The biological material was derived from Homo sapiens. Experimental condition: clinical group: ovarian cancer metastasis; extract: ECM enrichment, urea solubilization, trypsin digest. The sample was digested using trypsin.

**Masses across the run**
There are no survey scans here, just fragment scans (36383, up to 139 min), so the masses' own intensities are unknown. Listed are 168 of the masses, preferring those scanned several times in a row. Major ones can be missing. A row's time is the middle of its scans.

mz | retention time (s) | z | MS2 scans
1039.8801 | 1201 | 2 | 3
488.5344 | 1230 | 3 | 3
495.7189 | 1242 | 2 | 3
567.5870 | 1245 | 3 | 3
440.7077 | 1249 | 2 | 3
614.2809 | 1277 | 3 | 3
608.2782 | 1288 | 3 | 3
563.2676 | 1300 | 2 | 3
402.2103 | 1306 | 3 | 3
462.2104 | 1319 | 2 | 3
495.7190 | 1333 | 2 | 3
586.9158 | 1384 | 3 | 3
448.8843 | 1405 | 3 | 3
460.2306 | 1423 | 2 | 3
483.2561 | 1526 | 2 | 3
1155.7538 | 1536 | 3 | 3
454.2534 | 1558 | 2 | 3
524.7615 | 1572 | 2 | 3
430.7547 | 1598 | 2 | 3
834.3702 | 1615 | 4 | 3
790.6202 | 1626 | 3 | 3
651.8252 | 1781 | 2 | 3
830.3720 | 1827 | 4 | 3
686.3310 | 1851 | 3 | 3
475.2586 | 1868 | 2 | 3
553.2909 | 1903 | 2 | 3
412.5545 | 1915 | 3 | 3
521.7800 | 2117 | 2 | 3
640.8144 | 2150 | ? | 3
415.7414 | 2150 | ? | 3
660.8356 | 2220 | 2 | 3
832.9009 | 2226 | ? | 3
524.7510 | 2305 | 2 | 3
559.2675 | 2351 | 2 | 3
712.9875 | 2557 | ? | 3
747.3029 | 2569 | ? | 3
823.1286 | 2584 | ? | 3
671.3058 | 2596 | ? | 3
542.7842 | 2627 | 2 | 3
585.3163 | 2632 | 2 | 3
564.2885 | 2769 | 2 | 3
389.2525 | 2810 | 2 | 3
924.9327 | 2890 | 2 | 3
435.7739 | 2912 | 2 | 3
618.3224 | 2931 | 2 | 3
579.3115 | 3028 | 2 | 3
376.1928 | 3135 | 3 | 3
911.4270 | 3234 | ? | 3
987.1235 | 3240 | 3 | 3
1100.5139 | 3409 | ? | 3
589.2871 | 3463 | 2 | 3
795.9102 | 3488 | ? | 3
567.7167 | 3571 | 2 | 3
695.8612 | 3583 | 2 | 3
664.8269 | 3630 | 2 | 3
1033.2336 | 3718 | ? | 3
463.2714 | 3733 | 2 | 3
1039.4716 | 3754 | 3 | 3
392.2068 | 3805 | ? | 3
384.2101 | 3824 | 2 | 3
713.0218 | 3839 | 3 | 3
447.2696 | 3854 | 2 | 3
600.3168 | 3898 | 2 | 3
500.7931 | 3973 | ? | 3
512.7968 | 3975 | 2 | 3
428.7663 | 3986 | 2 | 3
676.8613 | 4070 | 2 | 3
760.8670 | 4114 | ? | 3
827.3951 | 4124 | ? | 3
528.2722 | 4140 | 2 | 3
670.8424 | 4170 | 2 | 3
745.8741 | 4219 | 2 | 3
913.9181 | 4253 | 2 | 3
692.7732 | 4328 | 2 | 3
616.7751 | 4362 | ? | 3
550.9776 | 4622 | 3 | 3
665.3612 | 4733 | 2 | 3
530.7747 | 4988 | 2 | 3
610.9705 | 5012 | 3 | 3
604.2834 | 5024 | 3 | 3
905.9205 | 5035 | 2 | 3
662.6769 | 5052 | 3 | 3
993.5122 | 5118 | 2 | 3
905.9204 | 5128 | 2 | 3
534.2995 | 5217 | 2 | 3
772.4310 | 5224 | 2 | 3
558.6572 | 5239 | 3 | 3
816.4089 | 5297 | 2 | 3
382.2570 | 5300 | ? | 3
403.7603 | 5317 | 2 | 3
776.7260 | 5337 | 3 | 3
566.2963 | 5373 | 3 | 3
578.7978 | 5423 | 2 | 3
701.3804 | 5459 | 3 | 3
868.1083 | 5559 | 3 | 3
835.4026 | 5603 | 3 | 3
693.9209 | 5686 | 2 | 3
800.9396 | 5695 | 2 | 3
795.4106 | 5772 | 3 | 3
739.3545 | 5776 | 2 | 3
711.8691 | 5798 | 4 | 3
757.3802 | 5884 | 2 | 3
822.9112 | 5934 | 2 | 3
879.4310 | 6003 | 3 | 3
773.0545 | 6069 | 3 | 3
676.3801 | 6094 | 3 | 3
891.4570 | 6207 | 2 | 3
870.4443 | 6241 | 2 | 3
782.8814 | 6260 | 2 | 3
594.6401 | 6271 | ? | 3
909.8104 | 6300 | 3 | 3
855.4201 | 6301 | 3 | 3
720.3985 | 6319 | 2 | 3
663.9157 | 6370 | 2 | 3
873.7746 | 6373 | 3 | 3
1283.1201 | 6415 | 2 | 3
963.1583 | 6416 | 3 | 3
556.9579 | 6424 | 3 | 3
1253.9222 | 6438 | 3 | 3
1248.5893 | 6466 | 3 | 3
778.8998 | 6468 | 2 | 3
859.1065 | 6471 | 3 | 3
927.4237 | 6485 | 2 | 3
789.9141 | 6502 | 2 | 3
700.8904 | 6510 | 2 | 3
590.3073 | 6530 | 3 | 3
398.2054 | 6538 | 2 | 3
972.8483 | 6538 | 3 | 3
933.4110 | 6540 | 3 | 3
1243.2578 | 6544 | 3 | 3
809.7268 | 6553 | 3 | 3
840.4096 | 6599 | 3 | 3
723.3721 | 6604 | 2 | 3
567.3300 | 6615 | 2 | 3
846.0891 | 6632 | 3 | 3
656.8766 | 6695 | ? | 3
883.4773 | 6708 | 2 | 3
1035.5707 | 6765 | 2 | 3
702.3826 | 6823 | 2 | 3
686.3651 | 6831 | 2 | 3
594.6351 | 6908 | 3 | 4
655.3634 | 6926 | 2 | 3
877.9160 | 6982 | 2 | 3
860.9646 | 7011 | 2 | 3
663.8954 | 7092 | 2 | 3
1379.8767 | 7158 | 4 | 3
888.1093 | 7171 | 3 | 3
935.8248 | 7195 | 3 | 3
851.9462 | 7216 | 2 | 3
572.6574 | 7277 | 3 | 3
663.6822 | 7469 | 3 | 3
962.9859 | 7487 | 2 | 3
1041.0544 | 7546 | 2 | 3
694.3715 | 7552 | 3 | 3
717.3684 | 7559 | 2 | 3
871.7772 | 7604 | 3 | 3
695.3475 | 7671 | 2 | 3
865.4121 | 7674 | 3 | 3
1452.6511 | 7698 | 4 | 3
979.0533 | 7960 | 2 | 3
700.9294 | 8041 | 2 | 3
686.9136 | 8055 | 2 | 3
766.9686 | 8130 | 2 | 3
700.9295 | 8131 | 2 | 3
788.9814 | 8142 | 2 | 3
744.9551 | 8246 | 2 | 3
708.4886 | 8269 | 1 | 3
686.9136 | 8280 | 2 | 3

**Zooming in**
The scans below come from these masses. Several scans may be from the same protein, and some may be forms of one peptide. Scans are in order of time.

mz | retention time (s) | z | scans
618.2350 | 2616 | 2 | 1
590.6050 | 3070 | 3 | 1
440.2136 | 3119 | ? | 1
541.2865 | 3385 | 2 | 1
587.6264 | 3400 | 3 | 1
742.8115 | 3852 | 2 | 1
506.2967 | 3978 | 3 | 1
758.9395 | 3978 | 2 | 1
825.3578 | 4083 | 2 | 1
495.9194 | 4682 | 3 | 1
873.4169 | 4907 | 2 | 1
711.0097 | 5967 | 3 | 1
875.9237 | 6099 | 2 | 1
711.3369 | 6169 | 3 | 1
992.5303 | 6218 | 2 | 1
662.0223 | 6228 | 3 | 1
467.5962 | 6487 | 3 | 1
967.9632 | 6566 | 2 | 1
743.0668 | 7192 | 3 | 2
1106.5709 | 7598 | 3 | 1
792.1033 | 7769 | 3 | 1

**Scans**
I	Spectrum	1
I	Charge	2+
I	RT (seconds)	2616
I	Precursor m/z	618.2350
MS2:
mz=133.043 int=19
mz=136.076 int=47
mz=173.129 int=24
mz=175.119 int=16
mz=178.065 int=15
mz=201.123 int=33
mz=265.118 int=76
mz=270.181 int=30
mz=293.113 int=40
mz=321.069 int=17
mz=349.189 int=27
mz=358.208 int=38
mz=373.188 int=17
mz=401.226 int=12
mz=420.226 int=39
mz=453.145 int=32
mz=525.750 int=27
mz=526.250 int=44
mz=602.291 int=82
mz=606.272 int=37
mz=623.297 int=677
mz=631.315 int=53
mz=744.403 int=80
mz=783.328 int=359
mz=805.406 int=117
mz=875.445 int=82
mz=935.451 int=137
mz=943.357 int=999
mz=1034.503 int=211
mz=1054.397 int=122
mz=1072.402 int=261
Assigned peaks: imm. C(cam) 133.043, imm. Y 136.076, y1 175.119, a2 265.118, b2 293.113, internal-C(cam)C(cam) 321.069, b3 453.145, y5-NH3 606.272, y5 623.297, y6 783.328, y7 943.357, y8-H2O 1054.397, y8 1072.402
Possible peptides:
- YEC(cam)C(cam)PGYMR - 0.99
Protein: Periostin (POSTN, Q15063)

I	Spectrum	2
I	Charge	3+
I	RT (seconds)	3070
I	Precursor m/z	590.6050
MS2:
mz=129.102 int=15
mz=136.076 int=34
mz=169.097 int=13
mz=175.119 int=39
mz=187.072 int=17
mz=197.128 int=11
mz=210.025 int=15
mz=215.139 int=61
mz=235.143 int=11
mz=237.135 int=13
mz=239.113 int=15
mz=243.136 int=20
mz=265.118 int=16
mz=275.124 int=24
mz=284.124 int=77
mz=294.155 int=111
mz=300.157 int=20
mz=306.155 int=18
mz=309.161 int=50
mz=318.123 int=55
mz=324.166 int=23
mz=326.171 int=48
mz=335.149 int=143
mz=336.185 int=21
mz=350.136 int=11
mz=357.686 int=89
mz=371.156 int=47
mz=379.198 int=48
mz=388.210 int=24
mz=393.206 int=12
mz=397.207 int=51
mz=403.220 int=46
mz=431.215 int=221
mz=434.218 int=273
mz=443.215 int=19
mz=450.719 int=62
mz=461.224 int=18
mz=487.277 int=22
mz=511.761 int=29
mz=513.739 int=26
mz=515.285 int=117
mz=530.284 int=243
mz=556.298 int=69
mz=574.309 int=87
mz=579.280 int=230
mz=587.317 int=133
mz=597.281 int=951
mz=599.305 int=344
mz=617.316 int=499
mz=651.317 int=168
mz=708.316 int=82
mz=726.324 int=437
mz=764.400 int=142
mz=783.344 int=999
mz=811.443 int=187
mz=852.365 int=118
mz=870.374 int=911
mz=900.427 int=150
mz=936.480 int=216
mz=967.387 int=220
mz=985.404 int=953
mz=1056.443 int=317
Assigned peaks: a1 129.102, imm. Y 136.076, internal-PA 169.097, y1 175.119, internal-AD 187.072, internal-HV 237.135, internal-HH 275.124, internal-PAD 284.124, b2 294.155, b5-H2O++ 300.157, internal-HVS-H2O 306.155, b5++ 309.161, y2-NH3 318.123, internal-HVS 324.166, y2 335.149, internal-GEY 350.136, b6++ 357.686, internal-SPAD 371.156, b7++ 393.206, a3 403.220, b3 431.215, y3 434.218, b8++ 450.719, internal-HHVS 461.224, b10-H2O++ 513.739, b4 530.284, y4 597.281, b5-H2O 599.305, b5 617.316, y5-H2O 708.316, y5 726.324, y6 783.344, y7-H2O 852.365, y7 870.374, b8 900.427, y8-H2O 967.387, y8 985.404, y9 1056.443
Possible peptides:
- (carb)-LHHVSPADSGEYVC(cam)R - 0.90
Protein: Basement membrane-specific heparan sulfate proteoglycan core protein (HSPG2, P98160)

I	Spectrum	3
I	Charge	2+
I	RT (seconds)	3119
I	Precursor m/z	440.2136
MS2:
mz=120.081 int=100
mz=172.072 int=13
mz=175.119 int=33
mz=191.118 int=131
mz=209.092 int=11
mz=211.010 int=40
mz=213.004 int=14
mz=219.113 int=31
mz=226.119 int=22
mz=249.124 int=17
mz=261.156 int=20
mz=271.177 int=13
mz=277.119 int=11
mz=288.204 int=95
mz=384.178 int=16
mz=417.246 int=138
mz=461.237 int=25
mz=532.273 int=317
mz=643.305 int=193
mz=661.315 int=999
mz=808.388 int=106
Assigned peaks: imm. F 120.081, y1 175.119, a2 191.118, b2 219.113, internal-FE-CO 249.124, y2-NH3 271.177, internal-FE 277.119, y2 288.204, y3 417.246, y4 532.273, y5-H2O 643.305, y5 661.315, y6 808.388
Possible peptides:
- AFEDELR - 0.99
Protein: Spectrin beta chain, erythrocytic (SPTB, P11277)

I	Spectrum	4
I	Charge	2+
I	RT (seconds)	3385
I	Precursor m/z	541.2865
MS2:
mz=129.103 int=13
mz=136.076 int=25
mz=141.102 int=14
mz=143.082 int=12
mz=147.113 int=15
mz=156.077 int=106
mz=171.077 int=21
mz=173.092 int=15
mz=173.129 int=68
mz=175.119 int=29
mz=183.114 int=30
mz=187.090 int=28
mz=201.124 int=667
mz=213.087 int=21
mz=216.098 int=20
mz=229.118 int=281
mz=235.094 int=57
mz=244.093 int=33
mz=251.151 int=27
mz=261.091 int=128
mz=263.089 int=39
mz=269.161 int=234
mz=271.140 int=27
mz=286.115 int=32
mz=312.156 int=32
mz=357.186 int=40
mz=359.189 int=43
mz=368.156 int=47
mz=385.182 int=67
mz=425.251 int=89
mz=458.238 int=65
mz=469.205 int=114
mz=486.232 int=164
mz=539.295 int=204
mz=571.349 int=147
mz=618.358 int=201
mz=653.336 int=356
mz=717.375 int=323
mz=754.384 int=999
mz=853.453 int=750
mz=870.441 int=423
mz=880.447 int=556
Assigned peaks: y1 156.077, a2 201.124, internal-TN 216.098, b2 229.118, y2-H2O 251.151, y2 269.161, internal-NGV 271.140, internal-NNG 286.115, internal-NNGV 385.182, y4 425.251, y5 539.295, y6 653.336, y7 754.384, y8 853.453
Possible peptides:
- DIVTNNGVIH - 0.99
Protein: Periostin (POSTN, Q15063)

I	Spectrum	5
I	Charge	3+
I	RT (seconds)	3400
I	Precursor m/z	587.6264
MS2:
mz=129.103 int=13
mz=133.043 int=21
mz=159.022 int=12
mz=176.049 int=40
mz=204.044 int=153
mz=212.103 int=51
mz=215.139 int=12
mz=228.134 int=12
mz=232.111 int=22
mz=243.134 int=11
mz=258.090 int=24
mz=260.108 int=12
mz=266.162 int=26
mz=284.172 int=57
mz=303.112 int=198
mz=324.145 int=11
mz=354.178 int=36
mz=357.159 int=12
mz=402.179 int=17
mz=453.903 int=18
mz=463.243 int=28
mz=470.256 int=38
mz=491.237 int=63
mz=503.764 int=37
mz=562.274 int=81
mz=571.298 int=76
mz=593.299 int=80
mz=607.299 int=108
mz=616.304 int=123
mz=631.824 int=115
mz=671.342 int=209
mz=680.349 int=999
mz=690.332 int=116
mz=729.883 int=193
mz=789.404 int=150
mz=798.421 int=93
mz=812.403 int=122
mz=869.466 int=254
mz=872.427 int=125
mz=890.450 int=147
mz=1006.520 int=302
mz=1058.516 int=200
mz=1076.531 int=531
Assigned peaks: y1-H2O 129.103, imm. C(cam) 133.043, a1 176.049, b1 204.044, internal-QV 228.134, y2-H2O 266.162, y2 284.172, b2 303.112, internal-WH 324.145, internal-PGQA 354.178, b3 402.179, y12+++ 453.903, y3 470.256, internal-PGQAH 491.237, y8++ 503.764, internal-PGQAHA 562.274, y4 571.298, y11++ 631.824, y12-H2O++ 671.342, y12++ 680.349, y13++ 729.883, y6 798.421, y7 869.466, y8 1006.520
Possible peptides:
- (carb)-C(cam)VVPGQAHAQVTWHK - 0.90
Protein: Basement membrane-specific heparan sulfate proteoglycan core protein (HSPG2, P98160)

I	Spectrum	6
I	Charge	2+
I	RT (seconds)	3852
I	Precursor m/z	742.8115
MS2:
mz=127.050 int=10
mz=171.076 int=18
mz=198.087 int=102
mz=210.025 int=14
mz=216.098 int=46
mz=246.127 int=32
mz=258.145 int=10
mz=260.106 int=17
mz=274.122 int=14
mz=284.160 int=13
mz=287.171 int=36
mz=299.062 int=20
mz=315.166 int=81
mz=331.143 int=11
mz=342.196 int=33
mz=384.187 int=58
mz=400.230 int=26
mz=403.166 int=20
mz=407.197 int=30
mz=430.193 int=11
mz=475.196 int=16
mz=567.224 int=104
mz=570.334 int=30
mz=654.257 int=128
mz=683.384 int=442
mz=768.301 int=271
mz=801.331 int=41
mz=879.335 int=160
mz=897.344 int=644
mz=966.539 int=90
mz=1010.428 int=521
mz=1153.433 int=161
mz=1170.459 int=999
Assigned peaks: b2-H2O 198.087, b2 216.098, internal-C(cam)I-CO 246.127, y2-H2O 258.145, internal-VC(cam) 260.106, internal-C(cam)I 274.122, a3 287.171, b3 315.166, internal-AVC(cam) 331.143, internal-C(cam)IE 403.166, y3 407.197, b4 475.196, y4 567.224, y5 654.257, y6 768.301, y7-H2O 879.335, y7 897.344, y8 1010.428, y9-NH3 1153.433, y9 1170.459
Possible peptides:
- (carb)-TAVC(cam)IENSC(cam)MEK - 0.90
Protein: Periostin (POSTN, Q15063)

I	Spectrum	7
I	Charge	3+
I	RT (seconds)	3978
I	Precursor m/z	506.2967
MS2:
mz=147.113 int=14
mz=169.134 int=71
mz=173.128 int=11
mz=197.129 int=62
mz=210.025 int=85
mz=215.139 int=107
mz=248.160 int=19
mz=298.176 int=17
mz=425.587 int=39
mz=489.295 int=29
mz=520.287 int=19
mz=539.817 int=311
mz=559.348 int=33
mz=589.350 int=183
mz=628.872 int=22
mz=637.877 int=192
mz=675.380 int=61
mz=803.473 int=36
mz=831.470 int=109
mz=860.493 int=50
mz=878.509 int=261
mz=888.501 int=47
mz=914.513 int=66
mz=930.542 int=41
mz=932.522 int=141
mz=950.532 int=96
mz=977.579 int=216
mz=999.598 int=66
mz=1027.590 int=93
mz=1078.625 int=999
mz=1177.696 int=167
Assigned peaks: y1 147.113, internal-PV-CO 169.134, internal-PV 197.129, a2 215.139, y2 248.160, internal-PVT 298.176, y11+++ 425.587, y8++ 489.295, internal-TVYR 520.287, y9++ 539.817, y5 559.348, y10++ 589.350, y11-H2O++ 628.872, y11++ 637.877, y7-H2O 860.493, y7 878.509, y8 977.579, y9 1078.625, y10 1177.696
Possible peptides:
- EIPVTVYRPTLTK - 0.99
Protein: a variant or close relative of Periostin (POSTN, Q15063)

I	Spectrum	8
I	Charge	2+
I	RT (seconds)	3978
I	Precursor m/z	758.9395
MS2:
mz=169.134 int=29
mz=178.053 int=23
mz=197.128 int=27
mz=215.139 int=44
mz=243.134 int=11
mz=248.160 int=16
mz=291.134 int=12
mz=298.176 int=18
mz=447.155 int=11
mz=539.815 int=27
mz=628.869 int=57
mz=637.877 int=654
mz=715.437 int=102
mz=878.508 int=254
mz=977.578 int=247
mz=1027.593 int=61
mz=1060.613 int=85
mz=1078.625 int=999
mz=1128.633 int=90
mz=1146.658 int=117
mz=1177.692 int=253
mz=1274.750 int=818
The same neutral mass as scan 7, at another charge and at about the same time. Recurring here: scan 7's y2, y7, y8, y9, y9++, y10 and y11++.
Assigned peaks: internal-PV-CO 169.134, internal-PV 197.128, a2 215.139, b2 243.134, y2 248.160, internal-PVT 298.176, y9++ 539.815, y11-H2O++ 628.869, y11++ 637.877, y7 878.508, y8 977.578, y9-H2O 1060.613, y9 1078.625, y10 1177.692, y11 1274.750
Possible peptides:
- EIPVTVYRPTLTK - 0.99
Protein: a variant or close relative of Periostin (POSTN, Q15063)

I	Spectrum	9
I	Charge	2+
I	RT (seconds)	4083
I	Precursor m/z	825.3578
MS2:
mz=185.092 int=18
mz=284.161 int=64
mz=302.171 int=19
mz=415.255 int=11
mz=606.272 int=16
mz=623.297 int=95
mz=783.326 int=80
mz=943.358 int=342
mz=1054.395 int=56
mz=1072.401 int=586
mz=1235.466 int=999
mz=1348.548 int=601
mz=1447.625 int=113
Compared with scan 1, this peptide measures about 414.25 Da heavier. The peaks in common include scan 1's y5, y6, y7 and y8.
Assigned peaks: b2-H2O 185.092, b3-H2O 284.161, b3 302.171, b4 415.255, y5-NH3 606.272, y5 623.297, y6 783.326, y7 943.358, y8-H2O 1054.395, y8 1072.401, y9 1235.466, y10 1348.548, y11 1447.625
Possible peptides:
- TTVLYEC(cam)C(cam)PGYMR - 0.99
Protein: Periostin (POSTN, Q15063)

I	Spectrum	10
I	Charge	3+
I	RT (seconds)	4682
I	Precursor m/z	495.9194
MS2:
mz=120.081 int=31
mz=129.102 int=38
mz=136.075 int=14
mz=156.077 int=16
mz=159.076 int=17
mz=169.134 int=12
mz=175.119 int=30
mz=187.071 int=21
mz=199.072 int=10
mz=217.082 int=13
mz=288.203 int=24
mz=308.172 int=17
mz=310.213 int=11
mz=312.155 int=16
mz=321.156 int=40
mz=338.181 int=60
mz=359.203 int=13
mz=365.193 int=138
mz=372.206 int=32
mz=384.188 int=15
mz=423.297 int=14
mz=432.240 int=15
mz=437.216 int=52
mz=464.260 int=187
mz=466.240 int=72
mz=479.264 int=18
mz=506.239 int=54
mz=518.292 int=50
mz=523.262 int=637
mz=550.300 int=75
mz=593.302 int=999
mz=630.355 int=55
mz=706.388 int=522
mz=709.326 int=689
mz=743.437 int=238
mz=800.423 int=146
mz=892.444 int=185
Assigned peaks: a1 129.102, imm. Y 136.075, internal-AD-CO 159.076, y1 175.119, internal-AD 187.071, internal-AHV 308.172, y2-NH3 321.156, y2 338.181, b3 365.193, internal-AHVE 437.216, b4 464.260, y3 466.240, internal-HVEL 479.264, y4-NH3 506.239, y4 523.262, b5 593.302, b6 706.388, y6 709.326, b8 892.444
Possible peptides:
- (carb)-IAHVELADAGQYR - 0.90
Protein: Basement membrane-specific heparan sulfate proteoglycan core protein (HSPG2, P98160)

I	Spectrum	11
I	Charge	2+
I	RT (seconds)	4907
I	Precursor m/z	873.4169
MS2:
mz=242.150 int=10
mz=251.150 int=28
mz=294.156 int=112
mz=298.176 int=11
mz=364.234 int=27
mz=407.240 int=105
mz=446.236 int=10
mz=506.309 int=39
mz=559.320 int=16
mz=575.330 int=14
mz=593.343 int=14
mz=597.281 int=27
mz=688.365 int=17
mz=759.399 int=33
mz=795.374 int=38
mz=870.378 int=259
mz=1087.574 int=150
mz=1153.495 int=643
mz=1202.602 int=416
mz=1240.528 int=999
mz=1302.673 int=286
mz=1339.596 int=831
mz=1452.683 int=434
Assigned peaks: internal-HL 251.150, b2 294.156, b3 407.240, b4 506.309, b5-H2O 575.330, b5 593.343, y4 597.281, y14++ 795.374, y7 870.378, y10 1153.495, y11 1240.528, y12 1339.596, y13 1452.683
Possible peptides:
- (carb)-LHLVSPADSGEYVC(cam)R - 0.80
Protein: Basement membrane-specific heparan sulfate proteoglycan core protein (HSPG2, P98160), if the peptide is right

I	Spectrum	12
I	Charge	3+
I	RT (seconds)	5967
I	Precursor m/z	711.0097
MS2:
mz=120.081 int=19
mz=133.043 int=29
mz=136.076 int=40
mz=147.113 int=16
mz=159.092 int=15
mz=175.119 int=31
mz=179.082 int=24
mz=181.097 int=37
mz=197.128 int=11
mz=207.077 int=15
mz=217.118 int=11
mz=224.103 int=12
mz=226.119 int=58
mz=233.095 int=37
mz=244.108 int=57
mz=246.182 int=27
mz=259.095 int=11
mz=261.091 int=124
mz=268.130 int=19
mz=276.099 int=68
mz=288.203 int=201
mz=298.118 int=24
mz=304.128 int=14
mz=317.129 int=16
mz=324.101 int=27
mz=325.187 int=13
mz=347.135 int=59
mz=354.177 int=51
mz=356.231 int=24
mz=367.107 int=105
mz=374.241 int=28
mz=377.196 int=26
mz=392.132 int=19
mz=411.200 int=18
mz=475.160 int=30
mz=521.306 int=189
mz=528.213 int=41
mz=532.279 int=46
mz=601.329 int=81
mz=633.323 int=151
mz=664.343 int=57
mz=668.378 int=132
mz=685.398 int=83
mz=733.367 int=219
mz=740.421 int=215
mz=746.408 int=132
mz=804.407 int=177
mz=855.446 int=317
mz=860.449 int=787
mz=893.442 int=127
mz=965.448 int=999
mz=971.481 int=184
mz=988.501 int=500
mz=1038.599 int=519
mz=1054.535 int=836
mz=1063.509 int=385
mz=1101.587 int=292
Assigned peaks: y1 175.119, a2 233.095, b2 261.091, y2 288.203, internal-PQQ 354.177, b3 392.132, y4 532.279, y5 633.323, y6 746.408, y7 860.449, y8-NH3 971.481, y8 988.501, y9 1101.587
Possible peptides:
- MEMPSTPQQLQNLTEDIR - 0.99
Protein: Laminin subunit beta-1 (LAMB1, P07942)

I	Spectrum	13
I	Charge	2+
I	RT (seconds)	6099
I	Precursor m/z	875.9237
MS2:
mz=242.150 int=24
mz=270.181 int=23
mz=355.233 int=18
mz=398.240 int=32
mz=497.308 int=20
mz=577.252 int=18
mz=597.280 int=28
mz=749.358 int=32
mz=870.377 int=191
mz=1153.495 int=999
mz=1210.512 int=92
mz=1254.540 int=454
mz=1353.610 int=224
Assigned peaks: internal-LQ 242.150, b2 270.181, b3 398.240, b4 497.308, y10++ 577.252, y4 597.280, y7 870.377, y10 1153.495, y11 1254.540, y12 1353.610
Possible peptides:
- (carb)-LLQVTPADSGEYVC(cam)R - 0.35
Protein: Basement membrane-specific heparan sulfate proteoglycan core protein (HSPG2, P98160), if the peptide is right

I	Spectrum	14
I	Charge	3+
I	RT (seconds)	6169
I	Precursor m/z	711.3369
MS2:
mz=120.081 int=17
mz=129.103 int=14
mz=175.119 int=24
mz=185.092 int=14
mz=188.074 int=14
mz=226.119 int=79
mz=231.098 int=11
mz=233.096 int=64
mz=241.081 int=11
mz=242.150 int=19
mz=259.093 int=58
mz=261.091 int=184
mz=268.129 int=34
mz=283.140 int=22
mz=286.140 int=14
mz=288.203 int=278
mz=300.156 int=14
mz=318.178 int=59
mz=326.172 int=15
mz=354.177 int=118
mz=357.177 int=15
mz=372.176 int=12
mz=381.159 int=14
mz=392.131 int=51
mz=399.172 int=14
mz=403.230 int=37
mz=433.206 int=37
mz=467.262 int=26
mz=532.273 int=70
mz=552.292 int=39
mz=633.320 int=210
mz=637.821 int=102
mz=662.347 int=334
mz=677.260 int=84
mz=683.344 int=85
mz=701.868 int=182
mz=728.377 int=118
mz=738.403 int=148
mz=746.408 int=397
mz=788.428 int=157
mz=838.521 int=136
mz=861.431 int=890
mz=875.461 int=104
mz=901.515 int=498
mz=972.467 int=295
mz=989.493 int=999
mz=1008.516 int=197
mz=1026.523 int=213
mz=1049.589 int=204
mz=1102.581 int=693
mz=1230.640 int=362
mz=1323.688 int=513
Relative to scan 12, the neutral mass is about 0.98 Da heavier. Recurring here: that scan's b2, b3, y1, y2, y4, y5 and y6. Moved by the same mass: that scan's y7 to 861.431, y8 to 989.493, y9 to 1102.581.
Assigned peaks: y1 175.119, internal-PS 185.092, internal-PQ 226.119, internal-TE 231.098, a2 233.096, internal-QL 242.150, b2 261.091, internal-PST-H2O 268.129, internal-PST 286.140, y2 288.203, internal-PQQ 354.177, internal-LQN(deam) 357.177, b3 392.131, y3 403.230, internal-PQQL 467.262, y4 532.273, y5 633.320, b6 677.260, y12++ 728.377, y6 746.408, y7 861.431, y8-NH3 972.467, y8 989.493, y9 1102.581, y10 1230.640
Possible peptides:
- MEMPSTPQQLQN(deam)LTEDIR - 0.99
Protein: Laminin subunit beta-1 (LAMB1, P07942)

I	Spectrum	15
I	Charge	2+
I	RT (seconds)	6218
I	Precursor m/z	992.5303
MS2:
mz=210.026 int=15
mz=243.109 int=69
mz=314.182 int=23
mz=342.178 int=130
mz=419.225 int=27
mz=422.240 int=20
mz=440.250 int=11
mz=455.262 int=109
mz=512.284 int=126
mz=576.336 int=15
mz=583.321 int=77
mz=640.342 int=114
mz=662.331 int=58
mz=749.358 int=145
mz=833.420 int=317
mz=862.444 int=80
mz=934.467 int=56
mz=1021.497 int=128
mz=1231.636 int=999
Assigned peaks: b2 243.109, a3 314.182, b3 342.178, b4 455.262, b5 512.284, y5 576.336, b6 583.321, b7 640.342, y7 833.420, y8 934.467, y9 1021.497, y11 1231.636
Possible peptides:
- (carb)-QAVLGAGLPISTPC(cam)TTINK - 0.90
Protein: Acetyl-CoA acetyltransferase, mitochondrial (ACAT1, P24752)

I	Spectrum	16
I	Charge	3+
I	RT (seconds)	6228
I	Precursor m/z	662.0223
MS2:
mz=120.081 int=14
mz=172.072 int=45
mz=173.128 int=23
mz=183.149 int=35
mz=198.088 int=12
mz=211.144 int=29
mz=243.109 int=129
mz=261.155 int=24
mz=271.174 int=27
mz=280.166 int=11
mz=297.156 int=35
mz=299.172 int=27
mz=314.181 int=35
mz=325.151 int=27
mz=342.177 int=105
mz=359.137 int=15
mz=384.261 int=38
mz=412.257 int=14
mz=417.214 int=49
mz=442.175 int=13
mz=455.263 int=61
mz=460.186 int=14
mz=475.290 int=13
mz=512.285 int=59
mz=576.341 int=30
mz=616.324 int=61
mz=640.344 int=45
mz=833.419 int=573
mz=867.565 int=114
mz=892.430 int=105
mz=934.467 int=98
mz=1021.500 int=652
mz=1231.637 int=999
Same neutral mass as scan 15, in a different charge state and at about the same time. The peaks in common include that scan's b4, b5, b7, y5, y7, y8, y9 and y11.
Assigned peaks: b1 172.072, internal-LP-CO 183.149, internal-LP 211.144, b2 243.109, y2 261.155, internal-LGAG 299.172, a3 314.181, b3-NH3 325.151, b3 342.177, internal-TPC(cam) 359.137, y7++ 417.214, b4 455.263, internal-TPC(cam)T 460.186, y4 475.290, b5 512.285, y5 576.341, y11++ 616.324, b7 640.344, y7 833.419, y8 934.467, y9 1021.500, y11 1231.637
Possible peptides:
- (carb)-QAVLGAGLPISTPC(cam)TTINK - 0.90
Protein: Acetyl-CoA acetyltransferase, mitochondrial (ACAT1, P24752)

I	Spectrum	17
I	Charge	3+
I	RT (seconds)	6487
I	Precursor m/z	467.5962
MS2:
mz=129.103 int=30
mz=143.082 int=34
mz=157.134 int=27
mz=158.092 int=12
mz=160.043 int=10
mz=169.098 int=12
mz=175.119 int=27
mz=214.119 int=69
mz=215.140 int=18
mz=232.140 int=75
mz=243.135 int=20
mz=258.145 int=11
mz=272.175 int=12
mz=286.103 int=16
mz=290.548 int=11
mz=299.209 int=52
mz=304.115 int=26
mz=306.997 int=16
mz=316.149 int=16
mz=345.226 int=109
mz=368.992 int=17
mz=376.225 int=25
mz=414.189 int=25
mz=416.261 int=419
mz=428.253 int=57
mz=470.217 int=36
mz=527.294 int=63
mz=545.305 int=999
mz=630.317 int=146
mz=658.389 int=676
Assigned peaks: b2 143.082, y1-NH3 158.092, y1 175.119, b3 214.119, internal-IT 215.140, y2 232.140, internal-LE 243.135, internal-TSD-H2O 286.103, internal-TSD 304.115, internal-SDI 316.149, y3 345.226, y4 416.261, b5 428.253, y5-H2O 527.294, y5 545.305, b7 630.317, y6 658.389
Possible peptides:
- AAAITSDILEALGR - 0.99
Protein: Periostin (POSTN, Q15063)

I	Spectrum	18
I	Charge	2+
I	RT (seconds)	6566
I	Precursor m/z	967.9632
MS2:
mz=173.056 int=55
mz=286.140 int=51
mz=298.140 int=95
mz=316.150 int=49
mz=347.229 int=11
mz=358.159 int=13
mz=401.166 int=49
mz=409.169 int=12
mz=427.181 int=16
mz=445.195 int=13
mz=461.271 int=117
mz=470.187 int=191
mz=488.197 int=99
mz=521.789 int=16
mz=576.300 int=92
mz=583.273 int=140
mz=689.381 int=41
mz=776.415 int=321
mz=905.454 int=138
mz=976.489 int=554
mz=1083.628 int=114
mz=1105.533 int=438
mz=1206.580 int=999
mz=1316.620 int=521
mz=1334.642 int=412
Assigned peaks: b1 173.056, b2 286.140, internal-LDS-H2O 298.140, internal-LDS 316.150, y3 347.229, b3 401.166, internal-ESLD 445.195, y4 461.271, b4-H2O 470.187, b4 488.197, y5 576.300, b5-H2O 583.273, y6 689.381, y7 776.415, y8 905.454, y9 976.489, y10 1105.533, y11 1206.580, y12-H2O 1316.620, y12 1334.642
Possible peptides:
- (carb)-ELDSLQTEAESLDNTVK - 0.90
Protein: Laminin subunit beta-1 (LAMB1, P07942)

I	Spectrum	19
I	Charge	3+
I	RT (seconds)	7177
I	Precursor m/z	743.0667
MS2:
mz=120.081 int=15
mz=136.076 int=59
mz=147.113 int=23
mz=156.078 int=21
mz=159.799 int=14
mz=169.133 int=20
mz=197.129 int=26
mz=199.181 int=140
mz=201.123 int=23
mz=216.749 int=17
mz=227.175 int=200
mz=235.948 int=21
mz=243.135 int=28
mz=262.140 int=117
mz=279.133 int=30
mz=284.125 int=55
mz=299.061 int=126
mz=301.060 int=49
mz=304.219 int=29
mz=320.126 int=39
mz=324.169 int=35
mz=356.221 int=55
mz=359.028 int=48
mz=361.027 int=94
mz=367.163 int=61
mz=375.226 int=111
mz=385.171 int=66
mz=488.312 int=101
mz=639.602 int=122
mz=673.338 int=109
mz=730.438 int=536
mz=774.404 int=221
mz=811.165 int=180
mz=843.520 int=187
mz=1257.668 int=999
Assigned peaks: imm. Y 136.076, y1 147.113, internal-PV-CO 169.133, internal-PV 197.129, a2 199.181, b2 227.175, internal-LE 243.135, y2 262.140, internal-PAD 284.125, internal-LLE 356.221, y3 375.226, internal-PADT 385.171, y4 488.312, y6 730.438, b7 774.404, y7 843.520, y11 1257.668
Possible peptides:
- LLYPADTPVGNDQLLEILN(deam)K - 0.90
Protein: Periostin (POSTN, Q15063)

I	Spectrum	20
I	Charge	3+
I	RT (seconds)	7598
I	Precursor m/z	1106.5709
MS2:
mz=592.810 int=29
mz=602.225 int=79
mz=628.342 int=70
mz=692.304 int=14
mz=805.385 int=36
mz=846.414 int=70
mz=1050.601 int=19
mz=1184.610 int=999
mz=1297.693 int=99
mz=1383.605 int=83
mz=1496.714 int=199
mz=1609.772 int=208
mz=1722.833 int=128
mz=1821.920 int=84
Assigned peaks: y10++ 592.810, b6 602.225, y5 628.342, b14++ 692.304, b16++ 805.385, y7 846.414, y10 1184.610, y11 1297.693, b14 1383.605, b16 1609.772, b18 1821.920
Possible peptides:
- C(cam)TATN(-nh3)AAGTTQSHVLLLVQALPQISMPQEVR - 0.30
Protein: Basement membrane-specific heparan sulfate proteoglycan core protein (HSPG2, P98160), if the peptide is right

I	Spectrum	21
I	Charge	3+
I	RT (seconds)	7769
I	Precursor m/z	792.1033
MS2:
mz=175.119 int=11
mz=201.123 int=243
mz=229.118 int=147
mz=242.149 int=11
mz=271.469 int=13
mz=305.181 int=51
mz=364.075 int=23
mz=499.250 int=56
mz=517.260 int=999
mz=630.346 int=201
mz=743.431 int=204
Assigned peaks: a2 201.123, b2 229.118, y3 305.181, y5-H2O 499.250, y5 517.260, y6 630.346, y7 743.431
Possible peptides:
- DIVTNNGVIHLIDQVLIPDSAK - 0.60
Protein: Periostin (POSTN, Q15063), if the peptide is right

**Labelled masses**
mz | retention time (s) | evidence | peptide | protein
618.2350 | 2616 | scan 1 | YEC(cam)C(cam)PGYMR | POSTN
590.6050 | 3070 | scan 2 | (carb)-LHHVSPADSGEYVC(cam)R | HSPG2
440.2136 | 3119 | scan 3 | AFEDELR | SPTB
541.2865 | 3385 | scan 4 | DIVTNNGVIH | POSTN
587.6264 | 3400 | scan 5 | (carb)-C(cam)VVPGQAHAQVTWHK | HSPG2
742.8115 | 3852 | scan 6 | (carb)-TAVC(cam)IENSC(cam)MEK | POSTN
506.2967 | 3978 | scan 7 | EIPVTVYRPTLTK | a variant or close relative of POSTN
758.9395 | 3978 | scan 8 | EIPVTVYRPTLTK | a variant or close relative of POSTN
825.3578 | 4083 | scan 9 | TTVLYEC(cam)C(cam)PGYMR | POSTN
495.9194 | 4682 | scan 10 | (carb)-IAHVELADAGQYR | HSPG2
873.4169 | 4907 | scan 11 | (carb)-LHLVSPADSGEYVC(cam)R (uncertain) | HSPG2, if the peptide is right
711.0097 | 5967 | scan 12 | MEMPSTPQQLQNLTEDIR | LAMB1
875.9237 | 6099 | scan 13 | (carb)-LLQVTPADSGEYVC(cam)R (only a guess) | HSPG2, if the peptide is right
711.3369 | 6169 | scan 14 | MEMPSTPQQLQN(deam)LTEDIR | LAMB1
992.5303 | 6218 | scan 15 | (carb)-QAVLGAGLPISTPC(cam)TTINK | ACAT1
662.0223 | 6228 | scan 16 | (carb)-QAVLGAGLPISTPC(cam)TTINK | ACAT1
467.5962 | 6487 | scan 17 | AAAITSDILEALGR | POSTN
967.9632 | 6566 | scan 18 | (carb)-ELDSLQTEAESLDNTVK | LAMB1
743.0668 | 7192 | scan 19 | LLYPADTPVGNDQLLEILN(deam)K | POSTN
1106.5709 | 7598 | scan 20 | C(cam)TATN(-nh3)AAGTTQSHVLLLVQALPQISMPQEVR (only a guess) | HSPG2, if the peptide is right
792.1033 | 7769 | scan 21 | DIVTNNGVIHLIDQVLIPDSAK (uncertain) | POSTN, if the peptide is right

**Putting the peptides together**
- Scans 1, 4, 6, 7, 8, 9, 17 and 19: 7 peptides of Periostin (POSTN, Q15063) or of its close relatives. Scan 21 may belong here too.
- Scans 2, 5 and 10: 3 peptides of Basement membrane-specific heparan sulfate proteoglycan core protein (HSPG2, P98160). These scans cover residues 2173-2187, 2780-2794 and 3542-3554 of its 4391 residues. Scans 11, 13 and 20 may belong here too.
- Scans 12, 14 and 18: 2 peptides of Laminin subunit beta-1 (LAMB1, P07942). These scans cover residues 1284-1300 and 1531-1548 of its 1786 residues.